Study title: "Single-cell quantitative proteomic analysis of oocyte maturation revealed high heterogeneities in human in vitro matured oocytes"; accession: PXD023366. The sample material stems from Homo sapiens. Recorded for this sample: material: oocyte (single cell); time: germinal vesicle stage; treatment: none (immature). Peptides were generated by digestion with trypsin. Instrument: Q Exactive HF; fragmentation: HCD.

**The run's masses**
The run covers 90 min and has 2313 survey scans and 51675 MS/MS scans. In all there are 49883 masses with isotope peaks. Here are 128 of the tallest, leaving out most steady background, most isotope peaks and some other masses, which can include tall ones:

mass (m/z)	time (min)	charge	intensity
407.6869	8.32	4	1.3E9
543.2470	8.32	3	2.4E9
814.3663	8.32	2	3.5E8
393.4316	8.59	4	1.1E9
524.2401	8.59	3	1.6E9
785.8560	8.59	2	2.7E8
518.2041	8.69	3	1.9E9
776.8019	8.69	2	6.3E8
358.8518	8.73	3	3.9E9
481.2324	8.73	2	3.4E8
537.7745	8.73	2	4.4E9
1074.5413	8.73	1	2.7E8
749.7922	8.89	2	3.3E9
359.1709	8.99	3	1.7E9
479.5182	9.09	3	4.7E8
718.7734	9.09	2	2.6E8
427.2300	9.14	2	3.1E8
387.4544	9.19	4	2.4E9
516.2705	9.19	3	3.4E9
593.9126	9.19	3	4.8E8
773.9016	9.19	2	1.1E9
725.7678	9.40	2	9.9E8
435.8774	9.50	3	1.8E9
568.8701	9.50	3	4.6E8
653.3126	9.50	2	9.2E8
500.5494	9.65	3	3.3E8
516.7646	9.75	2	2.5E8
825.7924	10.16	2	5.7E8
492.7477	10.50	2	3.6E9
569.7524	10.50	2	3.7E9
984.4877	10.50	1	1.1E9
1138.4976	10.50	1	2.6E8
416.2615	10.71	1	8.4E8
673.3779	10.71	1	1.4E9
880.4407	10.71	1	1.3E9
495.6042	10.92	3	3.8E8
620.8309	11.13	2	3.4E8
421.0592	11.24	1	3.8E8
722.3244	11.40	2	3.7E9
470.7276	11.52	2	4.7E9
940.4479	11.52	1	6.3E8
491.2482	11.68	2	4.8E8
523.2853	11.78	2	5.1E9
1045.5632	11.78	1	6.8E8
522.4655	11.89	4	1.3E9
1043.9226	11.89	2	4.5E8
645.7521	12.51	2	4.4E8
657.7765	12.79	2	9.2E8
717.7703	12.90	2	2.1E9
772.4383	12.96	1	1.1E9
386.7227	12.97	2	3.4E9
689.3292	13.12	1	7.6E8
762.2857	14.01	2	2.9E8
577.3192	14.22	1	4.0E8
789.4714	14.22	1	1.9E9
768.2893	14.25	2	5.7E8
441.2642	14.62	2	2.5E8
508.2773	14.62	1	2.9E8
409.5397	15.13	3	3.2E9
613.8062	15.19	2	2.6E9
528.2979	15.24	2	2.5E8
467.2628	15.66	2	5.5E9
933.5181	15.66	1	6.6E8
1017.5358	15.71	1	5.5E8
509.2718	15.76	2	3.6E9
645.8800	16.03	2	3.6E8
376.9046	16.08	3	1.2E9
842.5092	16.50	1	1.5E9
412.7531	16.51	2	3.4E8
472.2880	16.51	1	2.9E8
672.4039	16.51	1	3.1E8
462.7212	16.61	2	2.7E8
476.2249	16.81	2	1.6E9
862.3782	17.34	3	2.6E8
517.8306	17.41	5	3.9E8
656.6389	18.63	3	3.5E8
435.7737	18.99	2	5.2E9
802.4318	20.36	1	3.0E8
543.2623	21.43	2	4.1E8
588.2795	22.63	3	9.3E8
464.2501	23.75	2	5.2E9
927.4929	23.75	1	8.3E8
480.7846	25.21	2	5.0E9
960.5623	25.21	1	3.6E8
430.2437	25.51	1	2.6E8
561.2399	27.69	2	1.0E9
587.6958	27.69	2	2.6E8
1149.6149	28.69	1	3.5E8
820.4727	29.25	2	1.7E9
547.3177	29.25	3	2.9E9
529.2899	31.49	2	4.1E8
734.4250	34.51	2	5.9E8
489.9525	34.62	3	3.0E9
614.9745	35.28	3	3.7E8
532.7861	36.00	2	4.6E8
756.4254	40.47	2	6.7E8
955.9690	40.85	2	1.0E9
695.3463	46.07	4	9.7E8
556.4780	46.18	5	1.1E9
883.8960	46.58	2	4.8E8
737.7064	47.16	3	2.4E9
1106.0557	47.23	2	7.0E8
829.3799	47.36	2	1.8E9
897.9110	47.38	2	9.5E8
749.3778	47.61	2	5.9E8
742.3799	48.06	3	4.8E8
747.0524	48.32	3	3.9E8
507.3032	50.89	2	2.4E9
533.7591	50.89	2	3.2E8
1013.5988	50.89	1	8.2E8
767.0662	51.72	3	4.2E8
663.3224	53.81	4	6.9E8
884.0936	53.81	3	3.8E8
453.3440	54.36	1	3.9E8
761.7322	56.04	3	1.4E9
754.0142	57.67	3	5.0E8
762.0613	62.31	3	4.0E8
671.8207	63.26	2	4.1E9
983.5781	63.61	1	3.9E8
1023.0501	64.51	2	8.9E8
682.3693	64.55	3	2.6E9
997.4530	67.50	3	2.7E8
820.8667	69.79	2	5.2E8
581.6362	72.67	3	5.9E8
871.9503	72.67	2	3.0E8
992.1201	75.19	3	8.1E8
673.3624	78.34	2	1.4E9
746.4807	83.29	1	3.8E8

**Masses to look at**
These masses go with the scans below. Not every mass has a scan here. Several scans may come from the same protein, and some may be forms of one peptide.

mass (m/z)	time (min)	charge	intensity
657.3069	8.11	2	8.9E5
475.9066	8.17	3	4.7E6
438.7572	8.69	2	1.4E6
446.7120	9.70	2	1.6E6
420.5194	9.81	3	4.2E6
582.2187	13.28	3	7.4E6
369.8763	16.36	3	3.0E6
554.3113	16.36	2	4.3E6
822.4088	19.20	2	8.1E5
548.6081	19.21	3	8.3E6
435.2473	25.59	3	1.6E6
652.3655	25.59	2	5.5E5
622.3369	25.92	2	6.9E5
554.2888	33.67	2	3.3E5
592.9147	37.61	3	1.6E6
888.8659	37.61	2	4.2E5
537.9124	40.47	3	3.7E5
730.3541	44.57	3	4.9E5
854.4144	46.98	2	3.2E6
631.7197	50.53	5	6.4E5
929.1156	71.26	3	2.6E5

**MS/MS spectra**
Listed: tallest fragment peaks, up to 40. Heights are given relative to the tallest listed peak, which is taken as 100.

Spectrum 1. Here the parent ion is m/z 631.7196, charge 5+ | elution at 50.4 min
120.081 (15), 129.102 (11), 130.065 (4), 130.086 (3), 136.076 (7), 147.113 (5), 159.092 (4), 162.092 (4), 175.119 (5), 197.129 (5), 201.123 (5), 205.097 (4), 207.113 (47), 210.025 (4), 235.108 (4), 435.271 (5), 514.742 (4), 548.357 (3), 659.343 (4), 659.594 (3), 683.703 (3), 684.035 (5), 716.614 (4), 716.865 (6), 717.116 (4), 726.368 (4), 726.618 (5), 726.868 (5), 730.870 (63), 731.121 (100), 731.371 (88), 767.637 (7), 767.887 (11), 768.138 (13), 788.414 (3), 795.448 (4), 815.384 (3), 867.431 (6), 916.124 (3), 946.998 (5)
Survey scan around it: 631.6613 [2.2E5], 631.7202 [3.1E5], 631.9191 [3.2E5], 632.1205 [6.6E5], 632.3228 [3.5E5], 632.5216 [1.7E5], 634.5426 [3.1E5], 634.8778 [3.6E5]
Ranked matches:
#1 SFGTEDRPTDRPAPPREEIYEYIIFR - 70%
#2 anything else - 30%
From: Protein LSM14 homolog B (LSM14B, Q9BX40), if the peptide is right
Ion assignments: 175.119: y1 +R; 435.271: y3 +IF; 548.357: y4 +I; 946.998: y15²⁺; 683.703: y16³⁺ +R; 235.108: b2 +SF; 815.384: b21³⁺; 207.113: a2; 120.081: Imm-F; 136.076: Imm-Y; 684.035: y16³⁺+i

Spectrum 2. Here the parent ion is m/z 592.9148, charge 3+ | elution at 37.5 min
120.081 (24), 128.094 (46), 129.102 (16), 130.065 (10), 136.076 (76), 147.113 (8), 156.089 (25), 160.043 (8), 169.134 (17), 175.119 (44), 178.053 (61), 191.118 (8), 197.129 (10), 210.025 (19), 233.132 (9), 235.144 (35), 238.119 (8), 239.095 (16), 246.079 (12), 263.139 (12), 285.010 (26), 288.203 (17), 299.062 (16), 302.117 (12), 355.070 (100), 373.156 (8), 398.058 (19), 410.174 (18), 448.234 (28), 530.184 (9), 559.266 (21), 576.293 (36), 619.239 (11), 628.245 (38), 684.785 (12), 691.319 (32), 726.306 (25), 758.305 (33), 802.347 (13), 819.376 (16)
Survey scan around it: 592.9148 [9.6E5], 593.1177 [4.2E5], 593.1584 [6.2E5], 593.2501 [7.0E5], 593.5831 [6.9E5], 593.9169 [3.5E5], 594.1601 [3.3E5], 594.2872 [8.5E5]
Ranked matches:
#1 YVM(+15.99)LPVADQDQC(+57.02)IR with an iron(III) ion in place of three protons (+52.911 Da) (unlocalised) - 90%
From: Haptoglobin (HP, P00738)
Ion assignments: 175.119: y1 +R; 288.203: y2 +I; 448.234: y3 +C(+57.02); 576.293: y4 +Q; 691.319: y5 +D; 819.376: y6 +Q; 263.139: b2 +YV; 410.174: b3 +M(+15.99); 559.266: y4-NH3; 802.347: y6-NH3; 235.144: a2; 136.076: Imm-Y

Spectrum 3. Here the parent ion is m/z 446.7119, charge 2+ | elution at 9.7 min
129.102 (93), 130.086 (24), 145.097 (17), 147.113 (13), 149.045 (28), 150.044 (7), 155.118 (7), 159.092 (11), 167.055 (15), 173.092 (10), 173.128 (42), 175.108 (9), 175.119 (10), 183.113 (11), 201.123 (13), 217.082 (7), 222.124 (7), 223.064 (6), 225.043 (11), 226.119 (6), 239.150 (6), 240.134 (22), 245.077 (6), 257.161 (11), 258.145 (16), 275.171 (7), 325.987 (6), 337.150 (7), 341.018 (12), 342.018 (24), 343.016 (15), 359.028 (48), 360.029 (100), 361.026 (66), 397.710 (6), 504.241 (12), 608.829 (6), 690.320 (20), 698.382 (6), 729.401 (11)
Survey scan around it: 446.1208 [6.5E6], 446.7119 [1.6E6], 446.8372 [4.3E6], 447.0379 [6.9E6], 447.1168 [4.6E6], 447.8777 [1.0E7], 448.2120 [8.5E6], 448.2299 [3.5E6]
Ranked matches:
#1 TTWAEER - 90%
From: Protein LSM14 homolog B (LSM14B, Q9BX40)
Ion assignments: 175.119: y1 +R; 504.241: y4 +AEE; 690.320: y5 +W; 337.150: y5-NH3²⁺; 175.108: a2; 159.092: Imm-W

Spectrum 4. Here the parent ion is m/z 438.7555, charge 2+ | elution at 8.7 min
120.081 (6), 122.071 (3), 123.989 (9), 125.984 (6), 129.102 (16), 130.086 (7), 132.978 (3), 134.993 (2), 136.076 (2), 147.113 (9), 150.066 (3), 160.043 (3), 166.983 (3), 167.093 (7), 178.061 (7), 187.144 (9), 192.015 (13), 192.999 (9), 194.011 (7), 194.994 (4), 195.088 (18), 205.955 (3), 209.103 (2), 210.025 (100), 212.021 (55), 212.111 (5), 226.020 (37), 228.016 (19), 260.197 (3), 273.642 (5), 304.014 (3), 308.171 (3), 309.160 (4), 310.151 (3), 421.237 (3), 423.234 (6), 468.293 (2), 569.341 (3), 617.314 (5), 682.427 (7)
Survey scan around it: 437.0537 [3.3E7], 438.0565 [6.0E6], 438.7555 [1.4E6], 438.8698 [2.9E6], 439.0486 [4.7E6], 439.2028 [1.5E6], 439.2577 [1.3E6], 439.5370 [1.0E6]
Ranked matches:
#1 GHLTHALK - 99%
From: Acetyl-CoA acetyltransferase, mitochondrial (ACAT1, P24752)
Ion assignments: 147.113: y1 +K; 260.197: y2 +L; 468.293: y4 +HA; 569.341: y5 +T; 682.427: y6 +L; 195.088: b2 +GH; 308.171: b3 +L; 273.642: b5²⁺ +TH; 617.314: b6 +A; 309.160: b6²⁺; 129.102: y1-H2O; 130.086: y1-NH3; 167.093: a2

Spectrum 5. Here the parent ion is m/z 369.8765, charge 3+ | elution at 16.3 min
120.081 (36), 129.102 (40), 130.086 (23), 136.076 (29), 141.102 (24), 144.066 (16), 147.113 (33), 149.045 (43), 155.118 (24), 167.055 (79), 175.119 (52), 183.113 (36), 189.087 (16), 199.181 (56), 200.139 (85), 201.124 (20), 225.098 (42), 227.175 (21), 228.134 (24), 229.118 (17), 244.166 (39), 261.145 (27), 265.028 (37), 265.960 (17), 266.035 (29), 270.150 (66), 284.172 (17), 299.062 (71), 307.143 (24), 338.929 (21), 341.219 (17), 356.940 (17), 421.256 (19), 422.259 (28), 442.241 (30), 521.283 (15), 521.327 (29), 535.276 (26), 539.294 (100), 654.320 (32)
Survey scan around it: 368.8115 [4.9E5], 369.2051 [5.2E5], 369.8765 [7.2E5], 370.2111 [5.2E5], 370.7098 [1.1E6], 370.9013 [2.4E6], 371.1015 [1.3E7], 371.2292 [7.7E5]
Ranked matches:
#1 NLLLDPASHK - 99%
From: Microtubule-associated protein 1S (MAP1S, Q66K74)
Ion assignments: 147.113: y1 +K; 284.172: y2 +H; 442.241: y4 +AS; 539.294: y5 +P; 270.150: y5²⁺; 654.320: y6 +D; 228.134: b2 +NL; 341.219: b3 +L; 129.102: y1-H2O; 130.086: y1-NH3; 521.283: y5-H2O; 261.145: y5-H2O²⁺; 200.139: a2

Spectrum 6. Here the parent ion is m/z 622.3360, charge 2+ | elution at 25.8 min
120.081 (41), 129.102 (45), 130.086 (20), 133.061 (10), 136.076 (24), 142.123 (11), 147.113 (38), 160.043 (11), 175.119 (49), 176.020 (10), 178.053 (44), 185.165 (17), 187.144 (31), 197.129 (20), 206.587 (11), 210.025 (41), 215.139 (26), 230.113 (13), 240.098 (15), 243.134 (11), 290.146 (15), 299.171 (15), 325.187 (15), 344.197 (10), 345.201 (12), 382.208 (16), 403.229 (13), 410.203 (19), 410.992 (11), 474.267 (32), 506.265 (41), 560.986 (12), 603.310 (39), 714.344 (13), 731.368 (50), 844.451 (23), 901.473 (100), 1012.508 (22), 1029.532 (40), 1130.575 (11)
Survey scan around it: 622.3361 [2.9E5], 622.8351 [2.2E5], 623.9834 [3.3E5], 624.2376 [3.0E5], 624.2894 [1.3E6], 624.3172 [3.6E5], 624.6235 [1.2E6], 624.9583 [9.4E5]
Ranked matches:
#1 LTQGLQEALDR - 99%
From: Citron Rho-interacting kinase (CIT, O14578)
Ion assignments: 175.119: y1 +R; 290.146: y2 +D; 403.229: y3 +L; 474.267: y4 +A; 603.310: y5 +E; 731.368: y6 +Q; 844.451: y7 +L; 901.473: y8 +G; 1029.532: y9 +Q; 1130.575: y10 +T; 215.139: b2 +LT; 714.344: y6-NH3; 1012.508: y9-NH3; 506.265: y9-H2O²⁺; 197.129: b2-H2O; 325.187: b3-H2O; 382.208: b4-H2O; 187.144: a2; 230.113: internal-TQ; 299.171: internal-QGL

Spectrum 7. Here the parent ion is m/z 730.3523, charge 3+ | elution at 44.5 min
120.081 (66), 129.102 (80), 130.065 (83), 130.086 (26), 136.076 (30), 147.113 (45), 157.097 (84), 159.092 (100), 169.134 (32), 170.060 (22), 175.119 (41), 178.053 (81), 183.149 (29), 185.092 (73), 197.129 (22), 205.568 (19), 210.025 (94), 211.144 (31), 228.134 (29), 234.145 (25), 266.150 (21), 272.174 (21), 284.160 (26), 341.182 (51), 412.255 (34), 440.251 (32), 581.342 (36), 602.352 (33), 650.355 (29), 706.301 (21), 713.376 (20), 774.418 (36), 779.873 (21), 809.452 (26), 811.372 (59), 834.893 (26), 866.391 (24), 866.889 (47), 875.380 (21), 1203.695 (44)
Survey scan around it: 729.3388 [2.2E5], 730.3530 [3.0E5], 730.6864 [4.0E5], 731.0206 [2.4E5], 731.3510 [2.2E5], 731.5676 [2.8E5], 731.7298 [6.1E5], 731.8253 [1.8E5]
Ranked matches:
#1 SPVGVQPILN(+0.98)EHTFC(+57.02)AGM(+15.99)SK - 75%
#2 anything else - 25%
From: Haptoglobin (HP, P00738), if the peptide is right
Ion assignments: 147.113: y1 +K; 234.145: y2 +S; 706.301: y12²⁺; 811.372: y14²⁺ +PI; 185.092: b2 +SP; 284.160: b3 +V; 341.182: b4 +G; 440.251: b5 +V; 129.102: y1-H2O; 130.086: y1-NH3; 866.391: y15-H2O²⁺; 866.889: y15-NH3²⁺; 266.150: b3-H2O; 157.097: a2; 412.255: a5; 120.081: Imm-F

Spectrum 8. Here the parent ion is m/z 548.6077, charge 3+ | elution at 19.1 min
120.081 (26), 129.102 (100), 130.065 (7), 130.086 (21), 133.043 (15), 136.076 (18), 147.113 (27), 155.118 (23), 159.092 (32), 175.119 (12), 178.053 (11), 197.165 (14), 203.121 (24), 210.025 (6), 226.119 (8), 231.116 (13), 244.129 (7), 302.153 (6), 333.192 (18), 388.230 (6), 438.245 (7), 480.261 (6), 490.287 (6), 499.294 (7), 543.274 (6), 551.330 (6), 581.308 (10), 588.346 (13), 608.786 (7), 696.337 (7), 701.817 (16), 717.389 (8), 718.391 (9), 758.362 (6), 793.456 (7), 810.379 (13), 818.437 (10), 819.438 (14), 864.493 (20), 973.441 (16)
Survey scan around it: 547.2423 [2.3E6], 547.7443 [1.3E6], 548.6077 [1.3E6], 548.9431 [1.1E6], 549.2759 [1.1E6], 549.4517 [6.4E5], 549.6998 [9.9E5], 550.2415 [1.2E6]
Ranked matches:
#1 KIADDKYNDTFWK - 99%
From: Endoplasmin (HSP90B1, P14625)
Ion assignments: 147.113: y1 +K; 333.192: y2 +W; 480.261: y3 +F; 581.308: y4 +T; 696.337: y5 +D; 810.379: y6 +N; 973.441: y7 +Y; 608.786: y9²⁺ +DK; 701.817: y11²⁺ +AD; 758.362: y12²⁺ +I; 543.274: b5; 129.102: y1-H2O; 130.086: y1-NH3; 120.081: Imm-F; 136.076: Imm-Y; 159.092: Imm-W

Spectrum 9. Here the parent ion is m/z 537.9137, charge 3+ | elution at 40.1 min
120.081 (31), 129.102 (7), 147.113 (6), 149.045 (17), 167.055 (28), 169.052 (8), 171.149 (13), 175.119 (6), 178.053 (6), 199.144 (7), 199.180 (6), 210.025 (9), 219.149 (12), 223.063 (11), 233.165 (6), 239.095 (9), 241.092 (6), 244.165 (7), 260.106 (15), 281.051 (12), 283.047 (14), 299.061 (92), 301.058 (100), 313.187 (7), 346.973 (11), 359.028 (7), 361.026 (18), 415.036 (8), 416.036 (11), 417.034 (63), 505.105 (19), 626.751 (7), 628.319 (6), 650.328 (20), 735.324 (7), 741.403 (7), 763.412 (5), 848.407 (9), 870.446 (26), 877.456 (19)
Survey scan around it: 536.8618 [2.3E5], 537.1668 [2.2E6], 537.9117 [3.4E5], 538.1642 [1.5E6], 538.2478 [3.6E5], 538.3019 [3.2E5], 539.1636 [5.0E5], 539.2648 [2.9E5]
Ranked matches:
#1 VFITDDFHDMM(+15.99)PK - 50%
#2 VFITDDFHDM(+15.99)MPK - 40%
The peaks do not settle the modification site.
From: Endoplasmin (HSP90B1, P14625)
Ion assignments, taking the likeliest candidate: 147.113: y1 +K; 244.165: y2 +P; 626.751: y10²⁺; 129.102: y1-H2O; 219.149: a2; 120.081: Imm-F
Probable co-eluting peptide: VVNISSMLGR (2+), giving 175.119: y1; 199.144: b2; 313.187: b3; 650.328: y6; 763.412: y7; 877.456: y8

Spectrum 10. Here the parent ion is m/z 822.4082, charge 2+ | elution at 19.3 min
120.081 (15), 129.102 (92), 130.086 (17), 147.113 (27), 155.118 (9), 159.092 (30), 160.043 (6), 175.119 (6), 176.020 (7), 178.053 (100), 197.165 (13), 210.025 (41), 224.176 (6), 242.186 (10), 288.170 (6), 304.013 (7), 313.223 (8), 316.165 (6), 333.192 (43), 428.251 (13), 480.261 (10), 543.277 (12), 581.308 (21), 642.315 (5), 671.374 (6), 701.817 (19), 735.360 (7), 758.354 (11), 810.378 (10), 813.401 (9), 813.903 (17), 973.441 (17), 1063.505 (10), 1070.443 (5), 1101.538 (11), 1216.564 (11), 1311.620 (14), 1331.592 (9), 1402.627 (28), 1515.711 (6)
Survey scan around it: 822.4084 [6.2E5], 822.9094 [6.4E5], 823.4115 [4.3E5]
The same neutral mass as scan 8, at another charge and at about the same time. Recurring here: scan 8's y1, y2, y3, y4, y6, y7, y11²⁺ and y12²⁺.
Ranked matches:
#1 KIADDKYNDTFWK - 99%
From: Endoplasmin (HSP90B1, P14625)
Ion assignments: 147.113: y1 +K; 333.192: y2 +W; 480.261: y3 +F; 581.308: y4 +T; 810.378: y6 +ND; 973.441: y7 +Y; 1101.538: y8 +K; 1216.564: y9 +D; 1331.592: y10 +D; 1402.627: y11 +A; 701.817: y11²⁺; 1515.711: y12 +I; 758.354: y12²⁺; 242.186: b2 +KI; 313.223: b3 +A; 428.251: b4 +D; 543.277: b5 +D; 671.374: b6 +K; 1063.505: b9 +YND; 1311.620: b11 +TF; 129.102: y1-H2O; 130.086: y1-NH3; 316.165: y2-NH3; 224.176: b2-H2O; 813.401: p-H2O²⁺; 120.081: Imm-F; 159.092: Imm-W; 813.903: p-H2O²⁺+i

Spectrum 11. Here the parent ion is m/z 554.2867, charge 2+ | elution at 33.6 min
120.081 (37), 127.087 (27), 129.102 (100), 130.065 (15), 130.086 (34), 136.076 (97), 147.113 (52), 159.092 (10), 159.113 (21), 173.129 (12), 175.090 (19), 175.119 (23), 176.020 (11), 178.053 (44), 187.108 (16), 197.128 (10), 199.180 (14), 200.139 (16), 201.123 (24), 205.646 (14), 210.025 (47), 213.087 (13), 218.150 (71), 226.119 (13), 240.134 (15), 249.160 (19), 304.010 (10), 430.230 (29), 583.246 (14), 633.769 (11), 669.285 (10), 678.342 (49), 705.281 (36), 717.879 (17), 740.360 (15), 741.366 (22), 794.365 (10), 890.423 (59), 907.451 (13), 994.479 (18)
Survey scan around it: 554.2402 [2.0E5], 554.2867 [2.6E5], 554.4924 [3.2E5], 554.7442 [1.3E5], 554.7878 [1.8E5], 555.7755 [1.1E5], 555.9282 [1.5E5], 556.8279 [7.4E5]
Ranked matches: unidentified

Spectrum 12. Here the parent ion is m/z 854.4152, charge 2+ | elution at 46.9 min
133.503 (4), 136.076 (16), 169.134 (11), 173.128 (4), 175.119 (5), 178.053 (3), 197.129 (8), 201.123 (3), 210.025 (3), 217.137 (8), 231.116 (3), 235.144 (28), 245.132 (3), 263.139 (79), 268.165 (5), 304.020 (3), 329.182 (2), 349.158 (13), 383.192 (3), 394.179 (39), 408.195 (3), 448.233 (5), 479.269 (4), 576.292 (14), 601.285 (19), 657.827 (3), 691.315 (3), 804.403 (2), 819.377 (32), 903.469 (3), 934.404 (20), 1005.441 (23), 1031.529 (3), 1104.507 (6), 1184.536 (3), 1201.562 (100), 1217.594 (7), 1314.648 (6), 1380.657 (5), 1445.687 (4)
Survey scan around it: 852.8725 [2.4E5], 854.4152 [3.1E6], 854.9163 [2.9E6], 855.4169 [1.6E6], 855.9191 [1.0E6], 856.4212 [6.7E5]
Against scan 2, the neutral mass is about 68.91 Da lighter. Recurring here: that scan's b2, y1, y3, y4, y5 and y6.
Ranked matches:
#1 YVMLPVADQDQC(+57.02)IR - 99%
From: Haptoglobin (HP, P00738)
Ion assignments: 175.119: y1 +R; 448.233: y3 +C(+57.02)I; 576.292: y4 +Q; 691.315: y5 +D; 819.377: y6 +Q; 934.404: y7 +D; 1005.441: y8 +A; 1104.507: y9 +V; 1201.562: y10 +P; 601.285: y10²⁺; 1314.648: y11 +L; 657.827: y11²⁺; 1445.687: y12 +M; 263.139: b2 +YV; 394.179: b3 +M; 1184.536: y10-NH3; 235.144: a2; 169.134: internal-PV-CO; 197.129: internal-PV; 217.137: internal-ML-CO; 231.116: internal-VM; 245.132: internal-ML; 268.165: internal-PVA; 383.192: internal-PVAD; 136.076: Imm-Y

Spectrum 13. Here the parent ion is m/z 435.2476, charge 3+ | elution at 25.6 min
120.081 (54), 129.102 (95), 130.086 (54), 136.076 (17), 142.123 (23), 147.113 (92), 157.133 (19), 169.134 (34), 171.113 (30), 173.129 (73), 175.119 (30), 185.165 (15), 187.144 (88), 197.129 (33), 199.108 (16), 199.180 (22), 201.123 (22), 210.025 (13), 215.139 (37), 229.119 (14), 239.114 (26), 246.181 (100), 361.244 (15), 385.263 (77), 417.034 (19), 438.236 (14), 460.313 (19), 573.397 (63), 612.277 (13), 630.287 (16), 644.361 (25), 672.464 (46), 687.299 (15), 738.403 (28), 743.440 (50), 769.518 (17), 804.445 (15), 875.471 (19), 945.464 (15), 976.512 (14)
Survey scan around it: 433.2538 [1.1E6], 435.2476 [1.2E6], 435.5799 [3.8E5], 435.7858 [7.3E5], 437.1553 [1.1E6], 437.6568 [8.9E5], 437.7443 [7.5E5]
Ranked matches:
#1 ITLTHTLYDVK - 99%
From: Kinesin-like protein KIF13B (KIF13B, Q9NQT8)
Ion assignments: 147.113: y1 +K; 246.181: y2 +V; 738.403: y6; 438.236: y7²⁺ +H; 976.512: y8 +T; 215.139: b2 +IT; 129.102: y1-H2O; 130.086: y1-NH3; 197.129: b2-H2O; 187.144: a2; 136.076: Imm-Y

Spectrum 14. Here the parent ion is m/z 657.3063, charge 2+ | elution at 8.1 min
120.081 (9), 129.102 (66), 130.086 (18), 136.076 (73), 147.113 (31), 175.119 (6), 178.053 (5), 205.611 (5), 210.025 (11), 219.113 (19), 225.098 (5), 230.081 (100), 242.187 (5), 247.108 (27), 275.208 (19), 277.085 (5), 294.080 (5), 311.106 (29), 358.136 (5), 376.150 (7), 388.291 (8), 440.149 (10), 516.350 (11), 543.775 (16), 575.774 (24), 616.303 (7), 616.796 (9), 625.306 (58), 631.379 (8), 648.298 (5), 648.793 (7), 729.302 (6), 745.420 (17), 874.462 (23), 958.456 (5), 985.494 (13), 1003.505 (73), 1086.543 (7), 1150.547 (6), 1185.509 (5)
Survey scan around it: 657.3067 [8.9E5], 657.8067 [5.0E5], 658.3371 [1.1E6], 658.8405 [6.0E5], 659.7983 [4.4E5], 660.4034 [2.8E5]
Ranked matches:
#1 YM(+15.99)EENDQLKK - 99%
From: B-cell receptor-associated protein 31 (BCAP31, P51572)
Ion assignments: 147.113: y1 +K; 275.208: y2 +K; 388.291: y3 +L; 516.350: y4 +Q; 631.379: y5 +D; 745.420: y6 +N; 874.462: y7 +E; 1003.505: y8 +E; 1150.547: y9 +M(+15.99); 575.774: y9²⁺; 311.106: b2 +YM(+15.99); 440.149: b3 +E; 129.102: y1-H2O; 130.086: y1-NH3; 985.494: y8-H2O; 1086.543: y9-CH4SO; 543.775: y9-CH4SO²⁺; 247.108: b2-CH4SO; 376.150: b3-CH4SO; 625.306: p-CH4SO²⁺; 648.298: p-H2O²⁺; 648.793: p-NH3²⁺; 242.187: internal-LK; 277.085: internal-M(+15.99)E; 358.136: internal-NDQ; 136.076: Imm-Y

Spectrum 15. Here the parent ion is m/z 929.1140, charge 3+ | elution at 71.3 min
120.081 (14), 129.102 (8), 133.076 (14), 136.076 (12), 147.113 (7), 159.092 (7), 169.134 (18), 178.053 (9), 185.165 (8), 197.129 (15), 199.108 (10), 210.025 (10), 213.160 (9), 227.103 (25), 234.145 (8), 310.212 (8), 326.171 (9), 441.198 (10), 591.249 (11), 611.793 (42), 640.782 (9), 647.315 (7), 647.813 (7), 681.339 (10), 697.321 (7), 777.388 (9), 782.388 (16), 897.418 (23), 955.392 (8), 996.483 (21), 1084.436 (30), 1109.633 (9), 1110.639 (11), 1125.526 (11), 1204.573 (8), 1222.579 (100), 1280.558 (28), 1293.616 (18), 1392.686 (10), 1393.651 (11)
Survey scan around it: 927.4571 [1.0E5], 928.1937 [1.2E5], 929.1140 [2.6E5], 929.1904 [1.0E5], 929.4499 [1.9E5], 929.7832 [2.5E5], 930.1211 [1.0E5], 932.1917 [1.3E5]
Ranked matches:
#1 YSFWDQQEPVIVAPEVDTSSSSVSK - 99%
From: Kinesin-like protein KIF13B (KIF13B, Q9NQT8)
Ion assignments: 147.113: y1 +K; 234.145: y2 +S; 681.339: y7; 782.388: y8 +T; 897.418: y9 +D; 996.483: y10 +V; 1125.526: y11 +E; 1222.579: y12 +P; 611.793: y12²⁺; 1293.616: y13 +A; 647.315: y13²⁺; 1392.686: y14 +V; 955.392: b7; 1084.436: b8 +E; 1280.558: b10 +PV; 1393.651: b11 +I; 129.102: y1-H2O; 1204.573: y12-H2O; 169.134: internal-PV-CO; 185.165: internal-VI-CO; 197.129: internal-PV; 199.108: internal-EP-CO; 213.160: internal-VI; 227.103: internal-EP; 310.212: internal-PVI; 326.171: internal-EPV; 441.198: internal-PEVD; 120.081: Imm-F; 136.076: Imm-Y; 159.092: Imm-W; 647.813: y13²⁺+i

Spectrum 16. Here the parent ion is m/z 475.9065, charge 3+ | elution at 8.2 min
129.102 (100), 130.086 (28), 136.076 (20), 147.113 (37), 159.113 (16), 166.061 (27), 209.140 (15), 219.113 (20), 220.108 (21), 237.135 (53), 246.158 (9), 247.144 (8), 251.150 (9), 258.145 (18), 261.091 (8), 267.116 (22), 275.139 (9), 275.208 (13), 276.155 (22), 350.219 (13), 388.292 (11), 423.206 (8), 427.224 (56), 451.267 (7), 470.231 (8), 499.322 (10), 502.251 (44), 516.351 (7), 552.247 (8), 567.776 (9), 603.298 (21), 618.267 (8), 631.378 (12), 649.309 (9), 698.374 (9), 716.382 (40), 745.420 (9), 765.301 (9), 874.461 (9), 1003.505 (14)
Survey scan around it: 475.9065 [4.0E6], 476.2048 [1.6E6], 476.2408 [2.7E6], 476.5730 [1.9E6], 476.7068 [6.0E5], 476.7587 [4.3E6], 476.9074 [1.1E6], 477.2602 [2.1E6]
Against scan 14, this peptide measures about 112.10 Da heavier. Recurring here: that scan's y1, y2, y3, y4, y5, y6, y7 and y8. Shifted by that mass: that scan's b2 to 423.206 (b3 here), b3 to 552.247 (b4 here).
Ranked matches:
#1 KYMEENDQLKK - 99%
From: B-cell receptor-associated protein 31 (BCAP31, P51572)
Ion assignments: 147.113: y1 +K; 275.208: y2 +K; 388.292: y3 +L; 516.351: y4 +Q; 631.378: y5 +D; 745.420: y6 +N; 874.461: y7 +E; 1003.505: y8 +E; 502.251: y8²⁺; 567.776: y9²⁺ +M; 649.309: y10²⁺ +Y; 423.206: b3 +KYM; 552.247: b4 +E; 129.102: y1-H2O; 130.086: y1-NH3; 499.322: y4-NH3; 275.139: b2-NH3; 470.231: p-NH3³⁺; 136.076: Imm-Y
Probable co-eluting peptide: VHLTPEEK (2+), giving 237.135: b2; 276.155: y2; 350.219: b3; 451.267: b4; 603.298: y5; 716.382: y6

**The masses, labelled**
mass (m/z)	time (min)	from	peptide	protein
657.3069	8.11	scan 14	YM(+15.99)EENDQLKK	BCAP31
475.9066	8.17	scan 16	KYMEENDQLKK	BCAP31
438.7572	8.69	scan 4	GHLTHALK	ACAT1
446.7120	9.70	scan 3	TTWAEER	LSM14B
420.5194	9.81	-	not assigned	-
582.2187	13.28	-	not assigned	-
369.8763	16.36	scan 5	NLLLDPASHK	MAP1S
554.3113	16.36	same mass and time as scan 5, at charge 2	NLLLDPASHK	MAP1S
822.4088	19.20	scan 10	KIADDKYNDTFWK	HSP90B1
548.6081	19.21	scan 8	KIADDKYNDTFWK	HSP90B1
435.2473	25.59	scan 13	ITLTHTLYDVK	KIF13B
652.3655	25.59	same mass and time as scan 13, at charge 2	ITLTHTLYDVK	KIF13B
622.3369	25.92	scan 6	LTQGLQEALDR	CIT
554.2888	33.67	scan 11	not assigned	-
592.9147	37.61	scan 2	YVM(+15.99)LPVADQDQC(+57.02)IR with an iron(III) ion in place of three protons (+52.911 Da) (unlocalised)	HP
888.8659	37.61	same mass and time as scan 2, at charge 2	YVM(+15.99)LPVADQDQC(+57.02)IR and an iron(III) ion in place of three protons (+52.911 Da), position not fixed by the fragments	HP
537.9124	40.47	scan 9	VFITDDFHDMM(+15.99)PK (site uncertain)	HSP90B1
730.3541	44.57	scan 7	SPVGVQPILN(+0.98)EHTFC(+57.02)AGM(+15.99)SK (uncertain)	HP, if the peptide is right
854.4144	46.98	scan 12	YVMLPVADQDQC(+57.02)IR	HP
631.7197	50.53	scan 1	SFGTEDRPTDRPAPPREEIYEYIIFR (uncertain)	LSM14B, if the peptide is right
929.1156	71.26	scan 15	YSFWDQQEPVIVAPEVDTSSSSVSK	KIF13B

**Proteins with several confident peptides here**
- Scans 8, 9 and 10: 2 peptides of Endoplasmin (HSP90B1, P14625). These scans cover residues 416-428 and 474-486 of its 803 residues.
- Scans 13 and 15: 2 peptides of Kinesin-like protein KIF13B (KIF13B, Q9NQT8). These scans cover residues 228-238 and 892-916 of its 1826 residues.
- Scans 14 and 16: 2 peptides of B-cell receptor-associated protein 31 (BCAP31, P51572). These scans cover residues 149-159 of its 246 residues.